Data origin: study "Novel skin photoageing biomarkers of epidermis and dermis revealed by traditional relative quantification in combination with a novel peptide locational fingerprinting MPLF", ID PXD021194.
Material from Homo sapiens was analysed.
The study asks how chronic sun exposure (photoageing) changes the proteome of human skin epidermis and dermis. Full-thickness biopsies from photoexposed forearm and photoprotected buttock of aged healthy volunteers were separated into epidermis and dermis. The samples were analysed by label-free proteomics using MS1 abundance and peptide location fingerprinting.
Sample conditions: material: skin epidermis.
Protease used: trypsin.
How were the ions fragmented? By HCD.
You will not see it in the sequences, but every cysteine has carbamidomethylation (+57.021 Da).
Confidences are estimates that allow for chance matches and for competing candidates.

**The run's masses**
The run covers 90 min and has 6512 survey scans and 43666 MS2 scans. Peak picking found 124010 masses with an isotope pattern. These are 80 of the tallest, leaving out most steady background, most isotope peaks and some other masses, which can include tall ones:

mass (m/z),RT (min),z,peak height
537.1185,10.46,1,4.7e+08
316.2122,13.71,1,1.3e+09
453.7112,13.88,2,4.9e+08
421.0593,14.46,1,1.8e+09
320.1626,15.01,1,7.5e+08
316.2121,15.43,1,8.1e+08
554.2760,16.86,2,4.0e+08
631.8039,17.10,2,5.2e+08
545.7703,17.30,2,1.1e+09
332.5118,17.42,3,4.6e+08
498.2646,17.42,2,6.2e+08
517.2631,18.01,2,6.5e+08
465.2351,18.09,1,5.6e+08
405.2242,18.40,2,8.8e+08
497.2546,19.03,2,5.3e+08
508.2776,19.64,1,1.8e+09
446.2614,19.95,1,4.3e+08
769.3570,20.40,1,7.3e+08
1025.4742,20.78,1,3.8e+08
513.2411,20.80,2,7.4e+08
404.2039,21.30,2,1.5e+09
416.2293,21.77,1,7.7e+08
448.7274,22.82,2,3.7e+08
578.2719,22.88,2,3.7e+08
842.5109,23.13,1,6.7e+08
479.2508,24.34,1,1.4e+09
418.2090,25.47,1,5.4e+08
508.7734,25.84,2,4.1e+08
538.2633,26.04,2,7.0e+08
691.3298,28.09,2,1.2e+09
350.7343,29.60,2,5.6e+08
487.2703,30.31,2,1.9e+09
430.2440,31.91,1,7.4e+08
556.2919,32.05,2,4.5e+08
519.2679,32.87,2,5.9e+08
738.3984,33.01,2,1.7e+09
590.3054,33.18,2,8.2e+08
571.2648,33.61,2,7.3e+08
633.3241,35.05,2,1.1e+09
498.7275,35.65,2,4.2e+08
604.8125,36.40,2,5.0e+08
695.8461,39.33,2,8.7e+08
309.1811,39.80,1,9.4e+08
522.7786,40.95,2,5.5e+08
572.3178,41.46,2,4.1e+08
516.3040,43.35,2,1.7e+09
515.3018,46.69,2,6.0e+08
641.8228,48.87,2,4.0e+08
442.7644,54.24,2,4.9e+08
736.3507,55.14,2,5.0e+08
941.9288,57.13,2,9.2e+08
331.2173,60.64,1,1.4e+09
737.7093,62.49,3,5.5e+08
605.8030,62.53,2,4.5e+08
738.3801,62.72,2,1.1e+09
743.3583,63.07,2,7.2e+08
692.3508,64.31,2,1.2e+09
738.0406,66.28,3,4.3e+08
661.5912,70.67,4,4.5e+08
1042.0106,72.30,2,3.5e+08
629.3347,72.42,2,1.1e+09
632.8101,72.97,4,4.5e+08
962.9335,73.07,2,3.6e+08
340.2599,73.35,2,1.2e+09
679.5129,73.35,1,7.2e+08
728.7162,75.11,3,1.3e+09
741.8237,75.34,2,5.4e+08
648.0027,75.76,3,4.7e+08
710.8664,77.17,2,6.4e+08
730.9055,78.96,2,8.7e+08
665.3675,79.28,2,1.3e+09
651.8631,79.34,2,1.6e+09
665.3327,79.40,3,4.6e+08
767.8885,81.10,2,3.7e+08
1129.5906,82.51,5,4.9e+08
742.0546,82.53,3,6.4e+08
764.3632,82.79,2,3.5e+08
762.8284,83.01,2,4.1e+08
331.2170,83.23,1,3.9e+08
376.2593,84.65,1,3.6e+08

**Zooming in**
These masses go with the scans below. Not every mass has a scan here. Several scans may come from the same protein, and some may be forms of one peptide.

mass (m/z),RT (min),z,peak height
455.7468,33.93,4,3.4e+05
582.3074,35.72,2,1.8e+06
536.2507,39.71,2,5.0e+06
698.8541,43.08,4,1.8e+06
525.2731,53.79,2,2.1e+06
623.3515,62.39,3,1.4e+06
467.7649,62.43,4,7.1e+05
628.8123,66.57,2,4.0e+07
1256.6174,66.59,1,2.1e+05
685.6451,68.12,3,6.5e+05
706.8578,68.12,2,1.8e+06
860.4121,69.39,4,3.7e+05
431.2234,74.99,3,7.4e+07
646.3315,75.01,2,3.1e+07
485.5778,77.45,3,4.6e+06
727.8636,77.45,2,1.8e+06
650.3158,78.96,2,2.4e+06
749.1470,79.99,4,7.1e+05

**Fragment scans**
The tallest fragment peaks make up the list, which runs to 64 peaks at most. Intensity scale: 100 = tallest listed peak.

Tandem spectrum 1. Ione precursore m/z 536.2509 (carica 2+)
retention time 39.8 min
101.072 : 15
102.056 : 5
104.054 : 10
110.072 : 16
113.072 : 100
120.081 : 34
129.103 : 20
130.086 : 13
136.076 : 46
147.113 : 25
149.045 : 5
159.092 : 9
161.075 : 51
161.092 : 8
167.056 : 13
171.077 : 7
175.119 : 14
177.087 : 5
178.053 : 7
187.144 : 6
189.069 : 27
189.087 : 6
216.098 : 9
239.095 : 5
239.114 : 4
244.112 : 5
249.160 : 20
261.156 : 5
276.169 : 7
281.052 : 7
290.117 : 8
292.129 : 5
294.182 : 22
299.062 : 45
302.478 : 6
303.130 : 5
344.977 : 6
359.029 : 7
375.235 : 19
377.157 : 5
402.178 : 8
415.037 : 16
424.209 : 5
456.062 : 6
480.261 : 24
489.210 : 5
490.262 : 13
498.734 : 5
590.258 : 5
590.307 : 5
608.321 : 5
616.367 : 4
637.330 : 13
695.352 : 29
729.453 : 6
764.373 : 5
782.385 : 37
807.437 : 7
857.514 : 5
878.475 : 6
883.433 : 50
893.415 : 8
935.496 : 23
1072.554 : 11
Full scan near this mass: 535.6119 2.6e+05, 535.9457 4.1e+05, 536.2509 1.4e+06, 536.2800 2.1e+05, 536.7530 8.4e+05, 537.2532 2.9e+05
ID: GMTSSQWFK, firm, 99%
Interpreted peaks:
101.072 : 15 imm. Q
102.056 : 5 ?
104.054 : 10 imm. M
110.072 : 16 ?
113.072 : 100 ?
120.081 : 34 imm. F
129.103 : 20 y1-H2O
130.086 : 13 y1-NH3
136.076 : 46 ?
147.113 : 25 y1
149.045 : 5 ?
159.092 : 9 imm. W
161.075 : 51 a2
161.092 : 8 ?
167.056 : 13 ?
171.077 : 7 ?
175.119 : 14 ?
177.087 : 5 ?
178.053 : 7 ?
187.144 : 6 ?
189.069 : 27 b2
189.087 : 6 ?
216.098 : 9 ?
239.095 : 5 ?
239.114 : 4 ?
244.112 : 5 ?
249.160 : 20 ?
261.156 : 5 ?
276.169 : 7 ?
281.052 : 7 ?
290.117 : 8 b3
292.129 : 5 ?
294.182 : 22 y2
299.062 : 45 ?
302.478 : 6 ?
303.130 : 5 SSQ internal
344.977 : 6 ?
359.029 : 7 ?
375.235 : 19 ?
377.157 : 5 ?
402.178 : 8 SQW internal
415.037 : 16 ?
424.209 : 5 ?
456.062 : 6 ?
480.261 : 24 y3
489.210 : 5 SSQW internal
490.262 : 13 ?
498.734 : 5 y8-H2O^2
590.258 : 5 ?
590.307 : 5 y4-H2O
608.321 : 5 y4
616.367 : 4 ?
637.330 : 13 ?
695.352 : 29 y5
729.453 : 6 ?
764.373 : 5 y6-H2O
782.385 : 37 y6
807.437 : 7 ?
857.514 : 5 ?
878.475 : 6 ?
883.433 : 50 y7
893.415 : 8 ?
935.496 : 23 ?
1072.554 : 11 ?
Probably mixed in: LYQQHGAGLFDVTR (3+, m/z 535.61): y1 175.119, y2 276.169, y3 375.235, y4 490.262, y5 637.330, y7 807.437, y8 878.475, y9 935.496, y10 1072.554

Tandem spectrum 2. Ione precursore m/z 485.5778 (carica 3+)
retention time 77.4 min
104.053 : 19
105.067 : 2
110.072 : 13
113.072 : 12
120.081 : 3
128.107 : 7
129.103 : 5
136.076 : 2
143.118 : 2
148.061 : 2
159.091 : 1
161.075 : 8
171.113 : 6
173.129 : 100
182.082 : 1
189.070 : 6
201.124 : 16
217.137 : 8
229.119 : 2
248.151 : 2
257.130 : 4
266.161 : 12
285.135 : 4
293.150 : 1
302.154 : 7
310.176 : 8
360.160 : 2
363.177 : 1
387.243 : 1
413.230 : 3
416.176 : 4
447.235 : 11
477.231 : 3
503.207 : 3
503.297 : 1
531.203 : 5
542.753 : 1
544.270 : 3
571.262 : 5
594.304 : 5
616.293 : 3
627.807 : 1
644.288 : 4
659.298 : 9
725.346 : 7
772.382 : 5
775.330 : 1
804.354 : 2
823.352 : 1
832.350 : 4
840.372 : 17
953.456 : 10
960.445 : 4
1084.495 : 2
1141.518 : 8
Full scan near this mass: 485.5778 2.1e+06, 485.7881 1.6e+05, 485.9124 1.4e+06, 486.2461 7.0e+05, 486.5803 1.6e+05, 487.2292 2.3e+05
ID: SIIGMIDMFHKY, firm, 99%
Interpreted peaks:
104.053 : 19 imm. M
105.067 : 2 ?
110.072 : 13 imm. H
113.072 : 12 ?
120.081 : 3 imm. F
128.107 : 7 ?
129.103 : 5 ?
136.076 : 2 imm. Y
143.118 : 2 IG-CO internal
148.061 : 2 ?
159.091 : 1 ?
161.075 : 8 GM-CO internal
171.113 : 6 IG internal
173.129 : 100 a2
182.082 : 1 y1
189.070 : 6 GM internal
201.124 : 16 b2
217.137 : 8 ?
229.119 : 2 ID internal
248.151 : 2 ?
257.130 : 4 ?
266.161 : 12 HK internal
285.135 : 4 FH internal
293.150 : 1 y2-NH3
302.154 : 7 IGM internal
310.176 : 8 y2
360.160 : 2 MID internal
363.177 : 1 y5^2
387.243 : 1 ?
413.230 : 3 FHK internal
416.176 : 4 MFH internal
447.235 : 11 y3
477.231 : 3 y7^2
503.207 : 3 ?
503.297 : 1 ?
531.203 : 5 DMFH internal
542.753 : 1 y8^2
544.270 : 3 MFHK internal
571.262 : 5 y9^2
594.304 : 5 y4
616.293 : 3 ?
627.807 : 1 y10^2
644.288 : 4 ?
659.298 : 9 ?
725.346 : 7 y5
772.382 : 5 ?
775.330 : 1 ?
804.354 : 2 ?
823.352 : 1 y6-NH3
832.350 : 4 ?
840.372 : 17 y6
953.456 : 10 y7
960.445 : 4 ?
1084.495 : 2 y8
1141.518 : 8 y9

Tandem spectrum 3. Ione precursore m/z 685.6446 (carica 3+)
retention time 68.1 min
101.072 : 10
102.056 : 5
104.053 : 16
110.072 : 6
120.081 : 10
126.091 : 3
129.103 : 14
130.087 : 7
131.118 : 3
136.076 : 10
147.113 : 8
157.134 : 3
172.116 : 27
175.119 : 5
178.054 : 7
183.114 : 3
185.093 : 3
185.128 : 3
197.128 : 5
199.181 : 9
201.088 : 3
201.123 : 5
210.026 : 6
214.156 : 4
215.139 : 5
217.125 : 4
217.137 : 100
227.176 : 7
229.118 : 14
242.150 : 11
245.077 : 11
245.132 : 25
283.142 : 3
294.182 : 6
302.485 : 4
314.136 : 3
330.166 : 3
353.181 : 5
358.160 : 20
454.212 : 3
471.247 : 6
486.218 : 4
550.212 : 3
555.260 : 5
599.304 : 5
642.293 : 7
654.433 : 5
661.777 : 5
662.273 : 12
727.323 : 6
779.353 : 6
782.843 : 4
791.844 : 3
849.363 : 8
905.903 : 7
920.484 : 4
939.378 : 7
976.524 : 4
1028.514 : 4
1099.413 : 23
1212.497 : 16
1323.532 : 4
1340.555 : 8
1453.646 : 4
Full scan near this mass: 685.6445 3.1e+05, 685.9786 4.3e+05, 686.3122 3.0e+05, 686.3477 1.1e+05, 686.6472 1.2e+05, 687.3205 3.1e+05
ID: MILDELQICCHSTCFK, firm, 99%
Interpreted peaks:
101.072 : 10 imm. Q
102.056 : 5 imm. E
104.053 : 16 imm. M
110.072 : 6 imm. H
120.081 : 10 imm. F
126.091 : 3 ?
129.103 : 14 y1-H2O
130.087 : 7 y1-NH3
131.118 : 3 ?
136.076 : 10 ?
147.113 : 8 y1
157.134 : 3 ?
172.116 : 27 ?
175.119 : 5 ?
178.054 : 7 ?
183.114 : 3 ?
185.093 : 3 ?
185.128 : 3 ?
197.128 : 5 ?
199.181 : 9 IL-CO internal
201.088 : 3 ?
201.123 : 5 LD-CO internal
210.026 : 6 ?
214.156 : 4 LQ-CO internal
215.139 : 5 ?
217.125 : 4 ?
217.137 : 100 a2
227.176 : 7 IL internal
229.118 : 14 LD internal
242.150 : 11 LQ internal
245.077 : 11 DE internal
245.132 : 25 b2
283.142 : 3 ?
294.182 : 6 y2
302.485 : 4 ?
314.136 : 3 ?
330.166 : 3 ?
353.181 : 5 ?
358.160 : 20 LDE internal
454.212 : 3 y3
471.247 : 6 ILDE internal
486.218 : 4 DELQ internal
550.212 : 3 y8^2
555.260 : 5 y4
599.304 : 5 ?
642.293 : 7 y5
654.433 : 5 ?
661.777 : 5 y10-H2O^2
662.273 : 12 y10-NH3^2
727.323 : 6 y11^2
779.353 : 6 y6
782.843 : 4 y12-H2O^2
791.844 : 3 y12^2
849.363 : 8 y13^2
905.903 : 7 y14^2
920.484 : 4 ?
939.378 : 7 y7
976.524 : 4 ?
1028.514 : 4 ?
1099.413 : 23 y8
1212.497 : 16 y9
1323.532 : 4 y10-NH3
1340.555 : 8 y10
1453.646 : 4 y11

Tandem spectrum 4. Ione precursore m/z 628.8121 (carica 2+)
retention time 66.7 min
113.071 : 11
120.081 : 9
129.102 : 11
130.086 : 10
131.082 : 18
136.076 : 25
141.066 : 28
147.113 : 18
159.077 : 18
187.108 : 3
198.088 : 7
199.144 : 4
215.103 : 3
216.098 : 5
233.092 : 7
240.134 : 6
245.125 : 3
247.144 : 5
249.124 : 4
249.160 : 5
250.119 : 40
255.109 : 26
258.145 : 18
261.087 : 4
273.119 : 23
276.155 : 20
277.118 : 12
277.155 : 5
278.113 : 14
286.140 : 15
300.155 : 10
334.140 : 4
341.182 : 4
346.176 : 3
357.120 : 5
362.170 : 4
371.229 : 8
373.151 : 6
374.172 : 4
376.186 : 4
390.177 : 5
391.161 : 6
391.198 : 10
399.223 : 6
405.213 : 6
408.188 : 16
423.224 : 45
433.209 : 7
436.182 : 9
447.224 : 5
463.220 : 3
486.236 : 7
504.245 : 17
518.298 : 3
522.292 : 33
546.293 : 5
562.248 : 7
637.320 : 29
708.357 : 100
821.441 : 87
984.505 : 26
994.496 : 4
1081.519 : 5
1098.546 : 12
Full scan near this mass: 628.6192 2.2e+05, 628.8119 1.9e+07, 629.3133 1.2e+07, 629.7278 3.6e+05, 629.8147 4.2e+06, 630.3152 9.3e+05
ID: GTNYLADVFEK, firm, 99%
Interpreted peaks:
113.071 : 11 ?
120.081 : 9 imm. F
129.102 : 11 y1-H2O
130.086 : 10 y1-NH3
131.082 : 18 a2
136.076 : 25 imm. Y
141.066 : 28 b2-H2O
147.113 : 18 y1
159.077 : 18 b2
187.108 : 3 DV-CO internal
198.088 : 7 TN-H2O internal
199.144 : 4 ?
215.103 : 3 DV internal
216.098 : 5 TN internal
233.092 : 7 ?
240.134 : 6 ?
245.125 : 3 a3
247.144 : 5 VF internal
249.124 : 4 FE-CO internal
249.160 : 5 YL-CO internal
250.119 : 40 NY-CO internal
255.109 : 26 b3-H2O
258.145 : 18 y2-H2O
261.087 : 4 ?
273.119 : 23 b3
276.155 : 20 y2
277.118 : 12 FE internal
277.155 : 5 YL internal
278.113 : 14 NY internal
286.140 : 15 ADV internal
300.155 : 10 LAD internal
334.140 : 4 ?
341.182 : 4 ?
346.176 : 3 ?
357.120 : 5 ?
362.170 : 4 DVF internal
371.229 : 8 ?
373.151 : 6 ?
374.172 : 4 ?
376.186 : 4 VFE internal
390.177 : 5 ?
391.161 : 6 ?
391.198 : 10 NYL internal
399.223 : 6 LADV internal
405.213 : 6 y3-H2O
408.188 : 16 a4
423.224 : 45 y3
433.209 : 7 ADVF internal
436.182 : 9 b4
447.224 : 5 ?
463.220 : 3 YLAD internal
486.236 : 7 ?
504.245 : 17 ?
518.298 : 3 ?
522.292 : 33 y4
546.293 : 5 ?
562.248 : 7 ?
637.320 : 29 y5
708.357 : 100 y6
821.441 : 87 y7
984.505 : 26 y8
994.496 : 4 ?
1081.519 : 5 y9-NH3
1098.546 : 12 y9

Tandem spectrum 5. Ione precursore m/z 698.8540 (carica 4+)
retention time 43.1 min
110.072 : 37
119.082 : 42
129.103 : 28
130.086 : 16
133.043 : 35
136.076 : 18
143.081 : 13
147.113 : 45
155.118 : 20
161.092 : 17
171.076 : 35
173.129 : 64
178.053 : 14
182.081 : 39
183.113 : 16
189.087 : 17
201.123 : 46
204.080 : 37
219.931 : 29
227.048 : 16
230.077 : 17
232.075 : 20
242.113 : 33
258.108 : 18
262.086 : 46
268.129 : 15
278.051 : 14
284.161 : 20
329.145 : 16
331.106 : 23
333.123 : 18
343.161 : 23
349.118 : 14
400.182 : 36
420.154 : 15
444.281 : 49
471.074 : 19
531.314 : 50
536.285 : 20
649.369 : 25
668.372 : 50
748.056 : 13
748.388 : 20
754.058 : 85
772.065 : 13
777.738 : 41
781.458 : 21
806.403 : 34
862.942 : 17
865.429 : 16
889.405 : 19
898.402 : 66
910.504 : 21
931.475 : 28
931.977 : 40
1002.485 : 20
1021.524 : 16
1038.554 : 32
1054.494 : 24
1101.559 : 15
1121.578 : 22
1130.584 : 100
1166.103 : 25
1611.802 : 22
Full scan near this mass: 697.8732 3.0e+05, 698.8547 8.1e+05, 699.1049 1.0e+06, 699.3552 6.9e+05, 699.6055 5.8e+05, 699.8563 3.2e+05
ID: ISTCAPSTLHITQNTEQELHSPTVK, firm, 99%
Interpreted peaks:
110.072 : 37 imm. H
119.082 : 42 ?
129.103 : 28 y1-H2O
130.086 : 16 y1-NH3
133.043 : 35 imm. C(cam)
136.076 : 18 ?
143.081 : 13 ?
147.113 : 45 y1
155.118 : 20 ?
161.092 : 17 ST-CO internal
171.076 : 35 ST-H2O internal
173.129 : 64 a2
178.053 : 14 ?
182.081 : 39 ?
183.113 : 16 b2-H2O
189.087 : 17 ST internal
201.123 : 46 b2
204.080 : 37 CA-CO internal
219.931 : 29 ?
227.048 : 16 ?
230.077 : 17 ?
232.075 : 20 CA internal
242.113 : 33 ?
258.108 : 18 EQ internal
262.086 : 46 TC internal
268.129 : 15 ?
278.051 : 14 ?
284.161 : 20 b3-H2O
329.145 : 16 ?
331.106 : 23 STC-H2O internal
333.123 : 18 TCA internal
343.161 : 23 ?
349.118 : 14 STC internal
400.182 : 36 ?
420.154 : 15 STCA internal
444.281 : 49 y4
471.074 : 19 ?
531.314 : 50 y5
536.285 : 20 PSTLH internal
649.369 : 25 PSTLHI internal
668.372 : 50 y6
748.056 : 13 ?
748.388 : 20 ?
754.058 : 85 y20^3
772.065 : 13 ?
777.738 : 41 y21^3
781.458 : 21 y7
806.403 : 34 y14^2
862.942 : 17 y15^2
865.429 : 16 ?
889.405 : 19 ?
898.402 : 66 ?
910.504 : 21 y8
931.475 : 28 y16^2
931.977 : 40 y16^2 isotope
1002.485 : 20 ?
1021.524 : 16 y9-NH3
1038.554 : 32 y9
1054.494 : 24 b19-NH3^2
1101.559 : 15 ?
1121.578 : 22 y20-H2O^2
1130.584 : 100 y20^2
1166.103 : 25 y21^2
1611.802 : 22 y14

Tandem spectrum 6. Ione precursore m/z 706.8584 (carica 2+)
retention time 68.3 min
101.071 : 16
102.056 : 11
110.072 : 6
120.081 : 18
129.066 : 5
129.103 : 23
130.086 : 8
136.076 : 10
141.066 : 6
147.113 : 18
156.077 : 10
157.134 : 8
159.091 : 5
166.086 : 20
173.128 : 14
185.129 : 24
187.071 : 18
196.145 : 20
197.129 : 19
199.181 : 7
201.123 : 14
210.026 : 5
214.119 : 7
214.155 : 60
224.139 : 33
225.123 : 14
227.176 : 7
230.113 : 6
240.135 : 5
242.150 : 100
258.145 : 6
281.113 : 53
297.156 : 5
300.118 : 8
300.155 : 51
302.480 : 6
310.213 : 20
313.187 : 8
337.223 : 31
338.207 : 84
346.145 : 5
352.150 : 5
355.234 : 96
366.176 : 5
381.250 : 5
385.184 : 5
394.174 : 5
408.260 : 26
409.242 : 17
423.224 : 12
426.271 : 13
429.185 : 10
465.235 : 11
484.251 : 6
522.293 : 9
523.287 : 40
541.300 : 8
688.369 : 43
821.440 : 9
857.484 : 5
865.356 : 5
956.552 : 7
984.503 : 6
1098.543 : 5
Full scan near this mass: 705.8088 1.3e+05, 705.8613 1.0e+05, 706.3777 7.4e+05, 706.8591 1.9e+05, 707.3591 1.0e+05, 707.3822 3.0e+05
ID: K[Formyl]GTNYLADVFEK, speculative, 30%; another sequence or form, fair, 70%
Interpreted peaks:
101.071 : 16 ?
102.056 : 11 imm. E
110.072 : 6 ?
120.081 : 18 imm. F
129.066 : 5 ?
129.103 : 23 a1
130.086 : 8 y1-NH3
136.076 : 10 imm. Y
141.066 : 6 ?
147.113 : 18 y1
156.077 : 10 ?
157.134 : 8 ?
159.091 : 5 ?
166.086 : 20 ?
173.128 : 14 ?
185.129 : 24 ?
187.071 : 18 ?
196.145 : 20 ?
197.129 : 19 ?
199.181 : 7 ?
201.123 : 14 ?
210.026 : 5 ?
214.119 : 7 b2
214.155 : 60 ?
224.139 : 33 ?
225.123 : 14 ?
227.176 : 7 ?
230.113 : 6 ?
240.135 : 5 ?
242.150 : 100 ?
258.145 : 6 y2-H2O
281.113 : 53 ?
297.156 : 5 b3-H2O
300.118 : 8 ?
300.155 : 51 ?
302.480 : 6 ?
310.213 : 20 ?
313.187 : 8 ?
337.223 : 31 ?
338.207 : 84 ?
346.145 : 5 ?
352.150 : 5 ?
355.234 : 96 ?
366.176 : 5 ?
381.250 : 5 ?
385.184 : 5 ?
394.174 : 5 ?
408.260 : 26 ?
409.242 : 17 ?
423.224 : 12 y3
426.271 : 13 ?
429.185 : 10 ?
465.235 : 11 ?
484.251 : 6 ?
522.293 : 9 y4
523.287 : 40 ?
541.300 : 8 ?
688.369 : 43 ?
821.440 : 9 y7
857.484 : 5 ?
865.356 : 5 ?
956.552 : 7 ?
984.503 : 6 y8
1098.543 : 5 y9

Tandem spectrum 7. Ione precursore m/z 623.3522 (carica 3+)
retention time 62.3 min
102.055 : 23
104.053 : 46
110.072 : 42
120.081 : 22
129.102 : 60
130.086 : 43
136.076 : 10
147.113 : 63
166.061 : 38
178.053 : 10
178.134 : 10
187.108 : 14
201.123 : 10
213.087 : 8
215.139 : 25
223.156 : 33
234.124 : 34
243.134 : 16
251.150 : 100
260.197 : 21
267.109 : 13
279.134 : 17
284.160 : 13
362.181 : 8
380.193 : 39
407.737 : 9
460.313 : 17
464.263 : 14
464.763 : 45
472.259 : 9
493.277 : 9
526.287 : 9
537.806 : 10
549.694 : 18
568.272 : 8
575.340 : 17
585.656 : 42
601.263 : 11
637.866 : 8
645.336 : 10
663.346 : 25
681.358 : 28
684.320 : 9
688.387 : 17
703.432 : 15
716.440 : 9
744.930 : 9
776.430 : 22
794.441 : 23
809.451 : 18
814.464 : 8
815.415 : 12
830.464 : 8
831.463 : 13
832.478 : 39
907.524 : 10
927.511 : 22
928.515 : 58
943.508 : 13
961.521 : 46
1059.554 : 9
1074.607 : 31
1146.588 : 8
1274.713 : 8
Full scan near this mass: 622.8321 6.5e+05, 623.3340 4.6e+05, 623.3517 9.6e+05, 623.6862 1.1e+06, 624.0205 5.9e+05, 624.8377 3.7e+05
ID: LHELTSLLEEKDSLIK, firm, 99%
Interpreted peaks:
102.055 : 23 imm. E
104.053 : 46 ?
110.072 : 42 imm. H
120.081 : 22 ?
129.102 : 60 y1-H2O
130.086 : 43 y1-NH3
136.076 : 10 ?
147.113 : 63 y1
166.061 : 38 ?
178.053 : 10 ?
178.134 : 10 ?
187.108 : 14 ?
201.123 : 10 SL internal
213.087 : 8 ?
215.139 : 25 LT internal
223.156 : 33 a2
234.124 : 34 ?
243.134 : 16 EL internal
251.150 : 100 b2
260.197 : 21 y2
267.109 : 13 HE internal
279.134 : 17 ?
284.160 : 13 ?
362.181 : 8 b3-H2O
380.193 : 39 b3
407.737 : 9 y7-H2O^2
460.313 : 17 y4
464.263 : 14 ?
464.763 : 45 ?
472.259 : 9 y8-H2O^2
493.277 : 9 b4
526.287 : 9 ?
537.806 : 10 y9^2
549.694 : 18 ?
568.272 : 8 ?
575.340 : 17 y5
585.656 : 42 y15^3
601.263 : 11 ?
637.866 : 8 y11^2
645.336 : 10 ?
663.346 : 25 b6-H2O
681.358 : 28 b6
684.320 : 9 ?
688.387 : 17 y12^2
703.432 : 15 y6
716.440 : 9 ?
744.930 : 9 y13^2
776.430 : 22 b7-H2O
794.441 : 23 b7
809.451 : 18 y14^2
814.464 : 8 y7-H2O
815.415 : 12 ?
830.464 : 8 ?
831.463 : 13 ?
832.478 : 39 y7
907.524 : 10 b8
927.511 : 22 ?
928.515 : 58 ?
943.508 : 13 y8-H2O
961.521 : 46 y8
1059.554 : 9 ?
1074.607 : 31 y9
1146.588 : 8 ?
1274.713 : 8 y11

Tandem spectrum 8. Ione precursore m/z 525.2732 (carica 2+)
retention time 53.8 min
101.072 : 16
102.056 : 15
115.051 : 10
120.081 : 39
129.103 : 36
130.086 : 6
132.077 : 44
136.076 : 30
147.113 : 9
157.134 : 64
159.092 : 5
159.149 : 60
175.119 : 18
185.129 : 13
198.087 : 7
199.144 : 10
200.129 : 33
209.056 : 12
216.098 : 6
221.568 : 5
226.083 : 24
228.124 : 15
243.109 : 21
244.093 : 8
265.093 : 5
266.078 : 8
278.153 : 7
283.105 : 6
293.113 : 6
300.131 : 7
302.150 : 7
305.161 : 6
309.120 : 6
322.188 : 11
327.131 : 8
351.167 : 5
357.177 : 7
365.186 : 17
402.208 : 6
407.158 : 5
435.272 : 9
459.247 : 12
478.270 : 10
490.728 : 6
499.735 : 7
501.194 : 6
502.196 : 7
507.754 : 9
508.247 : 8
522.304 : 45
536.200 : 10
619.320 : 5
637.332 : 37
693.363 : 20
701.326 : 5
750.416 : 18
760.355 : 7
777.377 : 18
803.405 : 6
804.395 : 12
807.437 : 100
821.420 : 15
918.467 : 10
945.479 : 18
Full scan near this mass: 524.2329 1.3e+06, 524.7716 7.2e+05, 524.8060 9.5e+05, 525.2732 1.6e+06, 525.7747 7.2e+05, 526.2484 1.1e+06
ID: NQGLDSLFR, firm, 99%
Interpreted peaks:
101.072 : 16 imm. Q
102.056 : 15 ?
115.051 : 10 ?
120.081 : 39 imm. F
129.103 : 36 ?
130.086 : 6 ?
132.077 : 44 ?
136.076 : 30 ?
147.113 : 9 ?
157.134 : 64 ?
159.092 : 5 ?
159.149 : 60 ?
175.119 : 18 y1
185.129 : 13 ?
198.087 : 7 ?
199.144 : 10 ?
200.129 : 33 ?
209.056 : 12 ?
216.098 : 6 ?
221.568 : 5 ?
226.083 : 24 b2-NH3
228.124 : 15 ?
243.109 : 21 b2
244.093 : 8 ?
265.093 : 5 ?
266.078 : 8 ?
278.153 : 7 ?
283.105 : 6 b3-NH3
293.113 : 6 ?
300.131 : 7 b3
302.150 : 7 ?
305.161 : 6 y2-NH3
309.120 : 6 ?
322.188 : 11 y2
327.131 : 8 ?
351.167 : 5 ?
357.177 : 7 ?
365.186 : 17 ?
402.208 : 6 ?
407.158 : 5 ?
435.272 : 9 y3
459.247 : 12 y8-H2O^2
478.270 : 10 ?
490.728 : 6 ?
499.735 : 7 ?
501.194 : 6 ?
502.196 : 7 ?
507.754 : 9 ?
508.247 : 8 ?
522.304 : 45 y4
536.200 : 10 ?
619.320 : 5 y5-H2O
637.332 : 37 y5
693.363 : 20 ?
701.326 : 5 ?
750.416 : 18 y6
760.355 : 7 ?
777.377 : 18 ?
803.405 : 6 ?
804.395 : 12 ?
807.437 : 100 y7
821.420 : 15 ?
918.467 : 10 y8-NH3
945.479 : 18 ?

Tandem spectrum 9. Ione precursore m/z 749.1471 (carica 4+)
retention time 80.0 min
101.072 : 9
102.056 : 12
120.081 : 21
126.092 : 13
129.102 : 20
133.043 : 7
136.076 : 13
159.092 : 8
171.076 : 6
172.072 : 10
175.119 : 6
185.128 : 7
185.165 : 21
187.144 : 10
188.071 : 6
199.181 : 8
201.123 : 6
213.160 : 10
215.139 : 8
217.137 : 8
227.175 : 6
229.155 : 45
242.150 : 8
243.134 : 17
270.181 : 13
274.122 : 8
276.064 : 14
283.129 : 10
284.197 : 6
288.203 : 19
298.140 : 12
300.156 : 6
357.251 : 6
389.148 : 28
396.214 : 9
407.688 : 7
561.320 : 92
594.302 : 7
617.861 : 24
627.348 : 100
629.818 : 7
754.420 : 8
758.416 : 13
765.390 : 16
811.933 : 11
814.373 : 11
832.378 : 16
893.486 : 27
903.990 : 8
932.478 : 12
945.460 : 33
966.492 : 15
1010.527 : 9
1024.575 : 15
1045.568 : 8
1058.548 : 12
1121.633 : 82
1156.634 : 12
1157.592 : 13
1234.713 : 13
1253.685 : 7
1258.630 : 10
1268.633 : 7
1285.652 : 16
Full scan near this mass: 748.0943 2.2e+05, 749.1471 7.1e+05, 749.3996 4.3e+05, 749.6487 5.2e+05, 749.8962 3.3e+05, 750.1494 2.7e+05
ID: KDGNASGTTLLEALDCILPPTRPTDKPL, good, 90%
Interpreted peaks:
101.072 : 9 ?
102.056 : 12 imm. E
120.081 : 21 ?
126.092 : 13 ?
129.102 : 20 ?
133.043 : 7 imm. C(cam)
136.076 : 13 ?
159.092 : 8 ?
171.076 : 6 ?
172.072 : 10 ?
175.119 : 6 ?
185.128 : 7 ?
185.165 : 21 ?
187.144 : 10 ?
188.071 : 6 ?
199.181 : 8 ?
201.123 : 6 ?
213.160 : 10 ?
215.139 : 8 ?
217.137 : 8 ?
227.175 : 6 ?
229.155 : 45 y2
242.150 : 8 ?
243.134 : 17 ?
270.181 : 13 ?
274.122 : 8 ?
276.064 : 14 ?
283.129 : 10 ?
284.197 : 6 ?
288.203 : 19 ?
298.140 : 12 ?
300.156 : 6 ALD internal
357.251 : 6 y3
389.148 : 28 LDC internal
396.214 : 9 ?
407.688 : 7 b9-H2O^2
561.320 : 92 y10^2
594.302 : 7 b12^2
617.861 : 24 y11^2
627.348 : 100 ?
629.818 : 7 b13^2
754.420 : 8 y13^2
758.416 : 13 ?
765.390 : 16 ?
811.933 : 11 y14^2
814.373 : 11 b9-H2O
832.378 : 16 b9
893.486 : 27 ?
903.990 : 8 y16^2
932.478 : 12 ?
945.460 : 33 b10
966.492 : 15 ?
1010.527 : 9 ?
1024.575 : 15 y9
1045.568 : 8 ?
1058.548 : 12 b11
1121.633 : 82 y10
1156.634 : 12 ?
1157.592 : 13 ?
1234.713 : 13 y11
1253.685 : 7 ?
1258.630 : 10 b13
1268.633 : 7 ?
1285.652 : 16 ?

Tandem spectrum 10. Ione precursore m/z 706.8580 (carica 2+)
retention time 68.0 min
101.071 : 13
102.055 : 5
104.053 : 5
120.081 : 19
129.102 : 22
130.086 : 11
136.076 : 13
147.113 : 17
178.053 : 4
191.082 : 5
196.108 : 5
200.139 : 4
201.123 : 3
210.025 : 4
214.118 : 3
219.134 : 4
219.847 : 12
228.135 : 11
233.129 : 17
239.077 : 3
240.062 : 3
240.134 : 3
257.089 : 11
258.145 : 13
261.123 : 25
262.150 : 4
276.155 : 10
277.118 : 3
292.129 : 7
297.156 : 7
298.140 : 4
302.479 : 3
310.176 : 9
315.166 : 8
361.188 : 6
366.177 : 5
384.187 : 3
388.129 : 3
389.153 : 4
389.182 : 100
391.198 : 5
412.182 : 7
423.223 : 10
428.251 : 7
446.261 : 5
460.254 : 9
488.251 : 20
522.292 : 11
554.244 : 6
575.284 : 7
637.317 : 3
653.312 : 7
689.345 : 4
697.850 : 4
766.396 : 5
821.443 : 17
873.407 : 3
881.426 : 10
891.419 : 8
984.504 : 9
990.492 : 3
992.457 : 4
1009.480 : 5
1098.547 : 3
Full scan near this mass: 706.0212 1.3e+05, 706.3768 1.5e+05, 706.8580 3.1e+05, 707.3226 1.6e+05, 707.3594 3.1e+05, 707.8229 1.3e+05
Relative to scan 4, this peptide measures about 156.09 Da heavier. Recurring here: that scan's y1, y2, y3, y4, y5, y7, y8 and y9. Shifted by that mass: scan 4's b2 to 315.166 (b3 here).
ID: [Formyl]-KGTNYLADVFEK, good, 85%; another sequence or form, speculative, 15%
Interpreted peaks:
101.071 : 13 ?
102.055 : 5 imm. E
104.053 : 5 ?
120.081 : 19 imm. F
129.102 : 22 a1
130.086 : 11 y1-NH3
136.076 : 13 imm. Y
147.113 : 17 y1
178.053 : 4 ?
191.082 : 5 ?
196.108 : 5 b2-H2O
200.139 : 4 ?
201.123 : 3 ?
210.025 : 4 ?
214.118 : 3 b2
219.134 : 4 ?
219.847 : 12 ?
228.135 : 11 ?
233.129 : 17 ?
239.077 : 3 ?
240.062 : 3 ?
240.134 : 3 ?
257.089 : 11 ?
258.145 : 13 y2-H2O
261.123 : 25 ?
262.150 : 4 ?
276.155 : 10 y2
277.118 : 3 ?
292.129 : 7 ?
297.156 : 7 b3-H2O
298.140 : 4 b3-NH3
302.479 : 3 ?
310.176 : 9 ?
315.166 : 8 b3
361.188 : 6 ?
366.177 : 5 ?
384.187 : 3 ?
388.129 : 3 ?
389.153 : 4 ?
389.182 : 100 ?
391.198 : 5 NYL internal
412.182 : 7 b4-NH3
423.223 : 10 y3
428.251 : 7 ?
446.261 : 5 ?
460.254 : 9 ?
488.251 : 20 ?
522.292 : 11 y4
554.244 : 6 ?
575.284 : 7 ?
637.317 : 3 y5
653.312 : 7 ?
689.345 : 4 ?
697.850 : 4 precursor-H2O^2
766.396 : 5 ?
821.443 : 17 y7
873.407 : 3 b8-H2O
881.426 : 10 ?
891.419 : 8 b8
984.504 : 9 y8
990.492 : 3 b9
992.457 : 4 ?
1009.480 : 5 ?
1098.547 : 3 y9

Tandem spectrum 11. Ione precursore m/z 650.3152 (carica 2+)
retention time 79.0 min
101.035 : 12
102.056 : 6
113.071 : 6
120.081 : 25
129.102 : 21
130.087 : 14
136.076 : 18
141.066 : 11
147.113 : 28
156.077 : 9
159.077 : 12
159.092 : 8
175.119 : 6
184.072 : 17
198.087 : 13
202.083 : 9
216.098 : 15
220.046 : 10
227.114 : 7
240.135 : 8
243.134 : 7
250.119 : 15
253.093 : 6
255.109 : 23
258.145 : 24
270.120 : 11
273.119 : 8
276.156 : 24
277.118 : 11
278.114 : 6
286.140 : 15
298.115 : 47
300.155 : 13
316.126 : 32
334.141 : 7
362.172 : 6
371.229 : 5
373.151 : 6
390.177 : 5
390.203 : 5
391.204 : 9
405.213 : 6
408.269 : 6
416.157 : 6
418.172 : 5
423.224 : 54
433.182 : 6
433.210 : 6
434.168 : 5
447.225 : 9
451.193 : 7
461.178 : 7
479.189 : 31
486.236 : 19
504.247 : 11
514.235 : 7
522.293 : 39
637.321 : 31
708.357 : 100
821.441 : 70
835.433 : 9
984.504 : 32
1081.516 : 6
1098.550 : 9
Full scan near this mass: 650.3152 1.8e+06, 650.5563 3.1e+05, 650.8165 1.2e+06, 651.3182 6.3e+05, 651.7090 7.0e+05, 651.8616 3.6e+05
Compared with scan 4, the neutral mass is about 43.01 Da heavier. Shared peaks include scan 4's y2, y3, y4, y5, y6, y7, y8 and y9. Shifted by that mass: that scan's b2 to 202.083, b3 to 316.126, b4 to 479.189.
ID: [Carbamyl]-GTNYLADVFEK, good, 90%
Interpreted peaks:
101.035 : 12 b1
102.056 : 6 imm. E
113.071 : 6 ?
120.081 : 25 imm. F
129.102 : 21 y1-H2O
130.087 : 14 y1-NH3
136.076 : 18 imm. Y
141.066 : 11 ?
147.113 : 28 y1
156.077 : 9 ?
159.077 : 12 ?
159.092 : 8 ?
175.119 : 6 ?
184.072 : 17 b2-H2O
198.087 : 13 TN-H2O internal
202.083 : 9 b2
216.098 : 15 TN internal
220.046 : 10 ?
227.114 : 7 ?
240.135 : 8 ?
243.134 : 7 ?
250.119 : 15 NY-CO internal
253.093 : 6 ?
255.109 : 23 ?
258.145 : 24 y2-H2O
270.120 : 11 ?
273.119 : 8 ?
276.156 : 24 y2
277.118 : 11 FE internal
278.114 : 6 NY internal
286.140 : 15 ADV internal
298.115 : 47 b3-H2O
300.155 : 13 LAD internal
316.126 : 32 b3
334.141 : 7 ?
362.172 : 6 DVF internal
371.229 : 5 ?
373.151 : 6 ?
390.177 : 5 ?
390.203 : 5 ?
391.204 : 9 ?
405.213 : 6 y3-H2O
408.269 : 6 ?
416.157 : 6 ?
418.172 : 5 ?
423.224 : 54 y3
433.182 : 6 ?
433.210 : 6 ADVF internal
434.168 : 5 ?
447.225 : 9 ?
451.193 : 7 a4
461.178 : 7 b4-H2O
479.189 : 31 b4
486.236 : 19 ?
504.247 : 11 ?
514.235 : 7 ?
522.293 : 39 y4
637.321 : 31 y5
708.357 : 100 y6
821.441 : 70 y7
835.433 : 9 ?
984.504 : 32 y8
1081.516 : 6 y9-NH3
1098.550 : 9 y9

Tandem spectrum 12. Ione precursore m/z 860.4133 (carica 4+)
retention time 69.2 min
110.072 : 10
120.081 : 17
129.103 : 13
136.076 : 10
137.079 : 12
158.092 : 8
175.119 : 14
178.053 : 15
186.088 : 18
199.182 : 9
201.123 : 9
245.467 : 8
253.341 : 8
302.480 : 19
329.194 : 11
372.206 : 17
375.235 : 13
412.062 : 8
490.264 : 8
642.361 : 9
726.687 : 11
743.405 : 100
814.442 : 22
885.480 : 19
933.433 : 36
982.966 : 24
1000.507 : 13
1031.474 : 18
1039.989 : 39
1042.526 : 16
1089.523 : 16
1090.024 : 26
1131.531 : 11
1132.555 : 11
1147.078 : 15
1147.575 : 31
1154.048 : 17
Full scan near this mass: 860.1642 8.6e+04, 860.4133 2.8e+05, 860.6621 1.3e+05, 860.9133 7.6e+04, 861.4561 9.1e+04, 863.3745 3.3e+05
ID: KNHEEEMNALRGQVGGDVNVEMDAAPGVDLSR isolated at M+1, good, 90%
Interpreted peaks:
110.072 : 10 imm. H
120.081 : 17 ?
129.103 : 13 ?
136.076 : 10 ?
137.079 : 12 ?
158.092 : 8 y1-NH3
175.119 : 14 y1
178.053 : 15 ?
186.088 : 18 NA internal
199.182 : 9 ?
201.123 : 9 LS internal
245.467 : 8 ?
253.341 : 8 ?
302.480 : 19 ?
329.194 : 11 ?
372.206 : 17 y7^2
375.235 : 13 y3
412.062 : 8 ?
490.264 : 8 y4
642.361 : 9 ?
726.687 : 11 b20^3
743.405 : 100 y7
814.442 : 22 y8
885.480 : 19 y9
933.433 : 36 b17^2
982.966 : 24 b18^2
1000.507 : 13 y10
1031.474 : 18 b19-NH3^2
1039.989 : 39 b19^2
1042.526 : 16 ?
1089.523 : 16 b20^2
1090.024 : 26 b20^2 isotope
1131.531 : 11 ?
1132.555 : 11 ?
1147.078 : 15 ?
1147.575 : 31 ?
1154.048 : 17 b21^2

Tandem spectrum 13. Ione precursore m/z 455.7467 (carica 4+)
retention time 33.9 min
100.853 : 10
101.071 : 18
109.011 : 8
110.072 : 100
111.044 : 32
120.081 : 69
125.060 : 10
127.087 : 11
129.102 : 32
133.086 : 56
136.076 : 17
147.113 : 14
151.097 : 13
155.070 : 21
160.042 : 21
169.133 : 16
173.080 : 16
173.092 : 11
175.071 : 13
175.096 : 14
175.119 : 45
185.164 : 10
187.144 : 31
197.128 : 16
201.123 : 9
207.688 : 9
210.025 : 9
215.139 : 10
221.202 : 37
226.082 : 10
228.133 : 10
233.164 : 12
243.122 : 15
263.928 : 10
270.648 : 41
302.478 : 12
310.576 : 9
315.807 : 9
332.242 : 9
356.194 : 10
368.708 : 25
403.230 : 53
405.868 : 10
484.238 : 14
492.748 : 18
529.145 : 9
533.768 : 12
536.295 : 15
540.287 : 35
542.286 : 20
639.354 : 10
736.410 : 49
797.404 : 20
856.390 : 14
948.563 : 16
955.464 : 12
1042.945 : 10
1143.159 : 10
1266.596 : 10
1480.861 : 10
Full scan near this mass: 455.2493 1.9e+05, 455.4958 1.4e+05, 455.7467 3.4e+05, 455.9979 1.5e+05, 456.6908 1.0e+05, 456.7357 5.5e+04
ID: KDSQQFHLVPVHLDR isolated at M+1, firm, 99%
Interpreted peaks:
100.853 : 10 ?
101.071 : 18 imm. Q
109.011 : 8 ?
110.072 : 100 imm. H
111.044 : 32 ?
120.081 : 69 imm. F
125.060 : 10 ?
127.087 : 11 ?
129.102 : 32 ?
133.086 : 56 ?
136.076 : 17 ?
147.113 : 14 ?
151.097 : 13 ?
155.070 : 21 ?
160.042 : 21 ?
169.133 : 16 VP-CO internal
173.080 : 16 ?
173.092 : 11 ?
175.071 : 13 ?
175.096 : 14 ?
175.119 : 45 y1
185.164 : 10 ?
187.144 : 31 ?
197.128 : 16 VP internal
201.123 : 9 ?
207.688 : 9 ?
210.025 : 9 ?
215.139 : 10 ?
221.202 : 37 ?
226.082 : 10 ?
228.133 : 10 ?
233.164 : 12 ?
243.122 : 15 ?
263.928 : 10 ?
270.648 : 41 y4^2
302.478 : 12 ?
310.576 : 9 ?
315.807 : 9 ?
332.242 : 9 ?
356.194 : 10 ?
368.708 : 25 y6^2
403.230 : 53 y3
405.868 : 10 ?
484.238 : 14 b8-NH3^2
492.748 : 18 b8^2
529.145 : 9 ?
533.768 : 12 b9-NH3^2
536.295 : 15 ?
540.287 : 35 y4
542.286 : 20 b9^2
639.354 : 10 y5
736.410 : 49 y6
797.404 : 20 ?
856.390 : 14 ?
948.563 : 16 y8
955.464 : 12 ?
1042.945 : 10 ?
1143.159 : 10 ?
1266.596 : 10 ?
1480.861 : 10 ?

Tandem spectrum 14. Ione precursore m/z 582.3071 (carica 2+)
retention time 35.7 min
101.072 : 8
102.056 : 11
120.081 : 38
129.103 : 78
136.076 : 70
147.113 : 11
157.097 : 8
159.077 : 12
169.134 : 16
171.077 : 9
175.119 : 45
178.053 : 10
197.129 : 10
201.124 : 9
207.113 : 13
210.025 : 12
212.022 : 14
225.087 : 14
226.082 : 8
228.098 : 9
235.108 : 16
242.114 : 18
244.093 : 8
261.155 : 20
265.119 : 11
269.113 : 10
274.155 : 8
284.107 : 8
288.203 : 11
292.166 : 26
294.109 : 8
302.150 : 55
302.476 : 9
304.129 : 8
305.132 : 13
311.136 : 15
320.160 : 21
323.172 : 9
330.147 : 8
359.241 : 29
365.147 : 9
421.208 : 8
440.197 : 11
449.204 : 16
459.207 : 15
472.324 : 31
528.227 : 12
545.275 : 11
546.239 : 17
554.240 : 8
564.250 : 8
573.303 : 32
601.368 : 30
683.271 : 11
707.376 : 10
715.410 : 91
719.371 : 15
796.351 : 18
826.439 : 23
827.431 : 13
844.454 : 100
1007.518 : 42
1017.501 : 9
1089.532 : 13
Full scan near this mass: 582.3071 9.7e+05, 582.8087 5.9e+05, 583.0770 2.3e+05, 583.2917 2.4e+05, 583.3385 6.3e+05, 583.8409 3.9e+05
ID: [Formyl]-KYEQEVALR, good, 85%; another sequence or form, speculative, 15%
Interpreted peaks:
101.072 : 8 imm. Q
102.056 : 11 imm. E
120.081 : 38 ?
129.103 : 78 a1
136.076 : 70 imm. Y
147.113 : 11 ?
157.097 : 8 b1
159.077 : 12 ?
169.134 : 16 ?
171.077 : 9 ?
175.119 : 45 y1
178.053 : 10 ?
197.129 : 10 ?
201.124 : 9 ?
207.113 : 13 ?
210.025 : 12 ?
212.022 : 14 ?
225.087 : 14 ?
226.082 : 8 ?
228.098 : 9 ?
235.108 : 16 ?
242.114 : 18 ?
244.093 : 8 ?
261.155 : 20 ?
265.119 : 11 ?
269.113 : 10 ?
274.155 : 8 ?
284.107 : 8 ?
288.203 : 11 y2
292.166 : 26 a2
294.109 : 8 ?
302.150 : 55 b2-H2O
302.476 : 9 ?
304.129 : 8 ?
305.132 : 13 ?
311.136 : 15 ?
320.160 : 21 b2
323.172 : 9 ?
330.147 : 8 ?
359.241 : 29 y3
365.147 : 9 ?
421.208 : 8 a3
440.197 : 11 ?
449.204 : 16 b3
459.207 : 15 ?
472.324 : 31 ?
528.227 : 12 ?
545.275 : 11 ?
546.239 : 17 ?
554.240 : 8 ?
564.250 : 8 ?
573.303 : 32 precursor-H2O^2
601.368 : 30 ?
683.271 : 11 ?
707.376 : 10 ?
715.410 : 91 y6
719.371 : 15 ?
796.351 : 18 ?
826.439 : 23 y7-H2O
827.431 : 13 y7-NH3
844.454 : 100 y7
1007.518 : 42 y8
1017.501 : 9 ?
1089.532 : 13 ?

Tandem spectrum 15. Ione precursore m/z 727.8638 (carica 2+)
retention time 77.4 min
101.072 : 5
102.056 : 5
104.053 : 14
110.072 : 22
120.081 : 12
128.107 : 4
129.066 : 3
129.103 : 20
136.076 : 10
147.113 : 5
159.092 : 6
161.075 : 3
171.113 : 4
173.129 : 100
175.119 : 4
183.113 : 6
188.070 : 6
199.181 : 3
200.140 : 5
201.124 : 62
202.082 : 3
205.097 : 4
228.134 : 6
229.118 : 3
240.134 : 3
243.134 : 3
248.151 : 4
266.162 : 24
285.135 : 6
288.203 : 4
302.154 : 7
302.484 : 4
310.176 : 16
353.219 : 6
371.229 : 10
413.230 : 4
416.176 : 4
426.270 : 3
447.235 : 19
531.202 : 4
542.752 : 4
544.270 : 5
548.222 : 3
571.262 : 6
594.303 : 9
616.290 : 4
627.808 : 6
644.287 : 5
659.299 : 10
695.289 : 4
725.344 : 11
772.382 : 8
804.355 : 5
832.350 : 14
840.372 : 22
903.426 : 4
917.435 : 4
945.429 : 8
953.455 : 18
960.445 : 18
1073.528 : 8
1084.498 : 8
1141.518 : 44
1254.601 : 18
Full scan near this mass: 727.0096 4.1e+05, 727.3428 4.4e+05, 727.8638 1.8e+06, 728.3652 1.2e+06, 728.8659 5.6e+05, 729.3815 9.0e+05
The same neutral mass as scan 2, in a different charge state and at about the same time. The peaks in common include that scan's y5, y6, y7, y8, y8^2, y9, y9^2 and y10^2.
ID: SIIGMIDMFHKY, firm, 99%
Interpreted peaks:
101.072 : 5 ?
102.056 : 5 ?
104.053 : 14 imm. M
110.072 : 22 imm. H
120.081 : 12 imm. F
128.107 : 4 ?
129.066 : 3 ?
129.103 : 20 ?
136.076 : 10 imm. Y
147.113 : 5 ?
159.092 : 6 ?
161.075 : 3 ?
171.113 : 4 IG internal
173.129 : 100 a2
175.119 : 4 ?
183.113 : 6 b2-H2O
188.070 : 6 ?
199.181 : 3 ?
200.140 : 5 ?
201.124 : 62 b2
202.082 : 3 ?
205.097 : 4 ?
228.134 : 6 ?
229.118 : 3 ID internal
240.134 : 3 ?
243.134 : 3 ?
248.151 : 4 ?
266.162 : 24 HK internal
285.135 : 6 FH internal
288.203 : 4 ?
302.154 : 7 IGM internal
302.484 : 4 ?
310.176 : 16 y2
353.219 : 6 b4-H2O
371.229 : 10 b4
413.230 : 4 FHK internal
416.176 : 4 MFH internal
426.270 : 3 ?
447.235 : 19 y3
531.202 : 4 DMFH internal
542.752 : 4 y8^2
544.270 : 5 MFHK internal
548.222 : 3 ?
571.262 : 6 y9^2
594.303 : 9 y4
616.290 : 4 ?
627.808 : 6 y10^2
644.287 : 5 ?
659.299 : 10 ?
695.289 : 4 ?
725.344 : 11 y5
772.382 : 8 ?
804.355 : 5 ?
832.350 : 14 ?
840.372 : 22 y6
903.426 : 4 ?
917.435 : 4 ?
945.429 : 8 ?
953.455 : 18 y7
960.445 : 18 ?
1073.528 : 8 ?
1084.498 : 8 y8
1141.518 : 44 y9
1254.601 : 18 y10

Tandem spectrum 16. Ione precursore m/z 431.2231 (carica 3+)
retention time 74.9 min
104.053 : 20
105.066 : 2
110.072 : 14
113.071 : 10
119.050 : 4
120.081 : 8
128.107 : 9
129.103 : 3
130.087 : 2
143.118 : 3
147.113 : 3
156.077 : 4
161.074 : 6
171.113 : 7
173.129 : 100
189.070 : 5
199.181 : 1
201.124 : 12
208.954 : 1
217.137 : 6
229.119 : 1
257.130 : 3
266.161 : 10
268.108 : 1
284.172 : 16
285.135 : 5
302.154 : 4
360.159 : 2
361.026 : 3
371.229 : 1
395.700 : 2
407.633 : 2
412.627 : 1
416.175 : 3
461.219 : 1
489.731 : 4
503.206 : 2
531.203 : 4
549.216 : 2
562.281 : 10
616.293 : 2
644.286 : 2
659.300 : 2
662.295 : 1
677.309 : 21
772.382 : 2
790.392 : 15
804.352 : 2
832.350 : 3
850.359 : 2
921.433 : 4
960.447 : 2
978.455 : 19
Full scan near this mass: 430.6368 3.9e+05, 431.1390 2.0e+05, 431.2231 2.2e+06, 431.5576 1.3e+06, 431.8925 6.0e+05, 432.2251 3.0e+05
Against scan 2, this peptide measures about 163.06 Da lighter. Recurring here: scan 2's b2. Shifted by that mass: that scan's y2 to 147.113 (y1 here), y3 to 284.172 (y2 here), y5 to 562.281 (y4 here), y6 to 677.309 (y5 here), y7 to 790.392 (y6 here).
ID: SIIGMIDMFHK, firm, 99%
Interpreted peaks:
104.053 : 20 imm. M
105.066 : 2 ?
110.072 : 14 imm. H
113.071 : 10 ?
119.050 : 4 ?
120.081 : 8 imm. F
128.107 : 9 ?
129.103 : 3 y1-H2O
130.087 : 2 y1-NH3
143.118 : 3 IG-CO internal
147.113 : 3 y1
156.077 : 4 ?
161.074 : 6 GM-CO internal
171.113 : 7 IG internal
173.129 : 100 a2
189.070 : 5 GM internal
199.181 : 1 ?
201.124 : 12 b2
208.954 : 1 ?
217.137 : 6 ?
229.119 : 1 ID internal
257.130 : 3 ?
266.161 : 10 y2-H2O
268.108 : 1 ?
284.172 : 16 y2
285.135 : 5 FH internal
302.154 : 4 IGM internal
360.159 : 2 MID internal
361.026 : 3 ?
371.229 : 1 b4
395.700 : 2 y6^2
407.633 : 2 ?
412.627 : 1 ?
416.175 : 3 MFH internal
461.219 : 1 y7^2
489.731 : 4 y8^2
503.206 : 2 ?
531.203 : 4 DMFH internal
549.216 : 2 ?
562.281 : 10 y4
616.293 : 2 ?
644.286 : 2 ?
659.300 : 2 y5-H2O
662.295 : 1 ?
677.309 : 21 y5
772.382 : 2 y6-H2O
790.392 : 15 y6
804.352 : 2 ?
832.350 : 3 ?
850.359 : 2 ?
921.433 : 4 y7
960.447 : 2 y8-H2O
978.455 : 19 y8

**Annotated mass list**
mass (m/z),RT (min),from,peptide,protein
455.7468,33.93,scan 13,KDSQQFHLVPVHLDR isolated at M+1,RNASE7
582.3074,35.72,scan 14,[Formyl]-KYEQEVALR,-
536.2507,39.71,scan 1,GMTSSQWFK,RNASE7
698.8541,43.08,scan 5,ISTCAPSTLHITQNTEQELHSPTVK,POF1B
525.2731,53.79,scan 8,NQGLDSLFR,SCEL
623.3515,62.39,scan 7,LHELTSLLEEKDSLIK,POF1B
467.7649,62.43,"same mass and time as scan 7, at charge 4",LHELTSLLEEKDSLIK,POF1B
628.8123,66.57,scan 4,GTNYLADVFEK,S100A7
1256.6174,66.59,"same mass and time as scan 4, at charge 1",GTNYLADVFEK,S100A7
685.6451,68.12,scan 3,MILDELQICCHSTCFK,SCEL
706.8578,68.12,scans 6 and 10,[Formyl]-KGTNYLADVFEK,S100A7
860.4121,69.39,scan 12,KNHEEEMNALRGQVGGDVNVEMDAAPGVDLSR isolated at M+1,KRT14 (or a close relative)
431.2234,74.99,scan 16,SIIGMIDMFHK,S100A7 (or a close relative)
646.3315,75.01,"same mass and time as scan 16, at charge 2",SIIGMIDMFHK,S100A7 (or a close relative)
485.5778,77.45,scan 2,SIIGMIDMFHKY,S100A7 (or a close relative)
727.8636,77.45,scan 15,SIIGMIDMFHKY,S100A7 (or a close relative)
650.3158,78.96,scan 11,[Carbamyl]-GTNYLADVFEK,S100A7
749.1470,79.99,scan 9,KDGNASGTTLLEALDCILPPTRPTDKPL,EEF1A1 (or a close relative)

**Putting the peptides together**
- Scans 1 and 13: 2 peptides of Ribonuclease 7 (RNASE7, Q9H1E1). These scans cover residues 32-40 and 140-154 of its 156 residues.
- Scans 2, 4, 10, 11, 15 and 16: 4 peptides of Protein S100-A7 (S100A7, P31151). These scans cover residues 9-20 and 50-61 of its 101 residues. 2 of the peptides could also come from a close relative. Scan 6 may belong here too.
- Scans 3 and 8: 2 peptides of Sciellin (SCEL, O95171). These scans cover residues 267-275 and 634-649 of its 688 residues.
- Scans 5 and 7: 2 peptides of Protein POF1B (POF1B, Q8WVV4). These scans cover residues 103-127 and 503-518 of its 589 residues.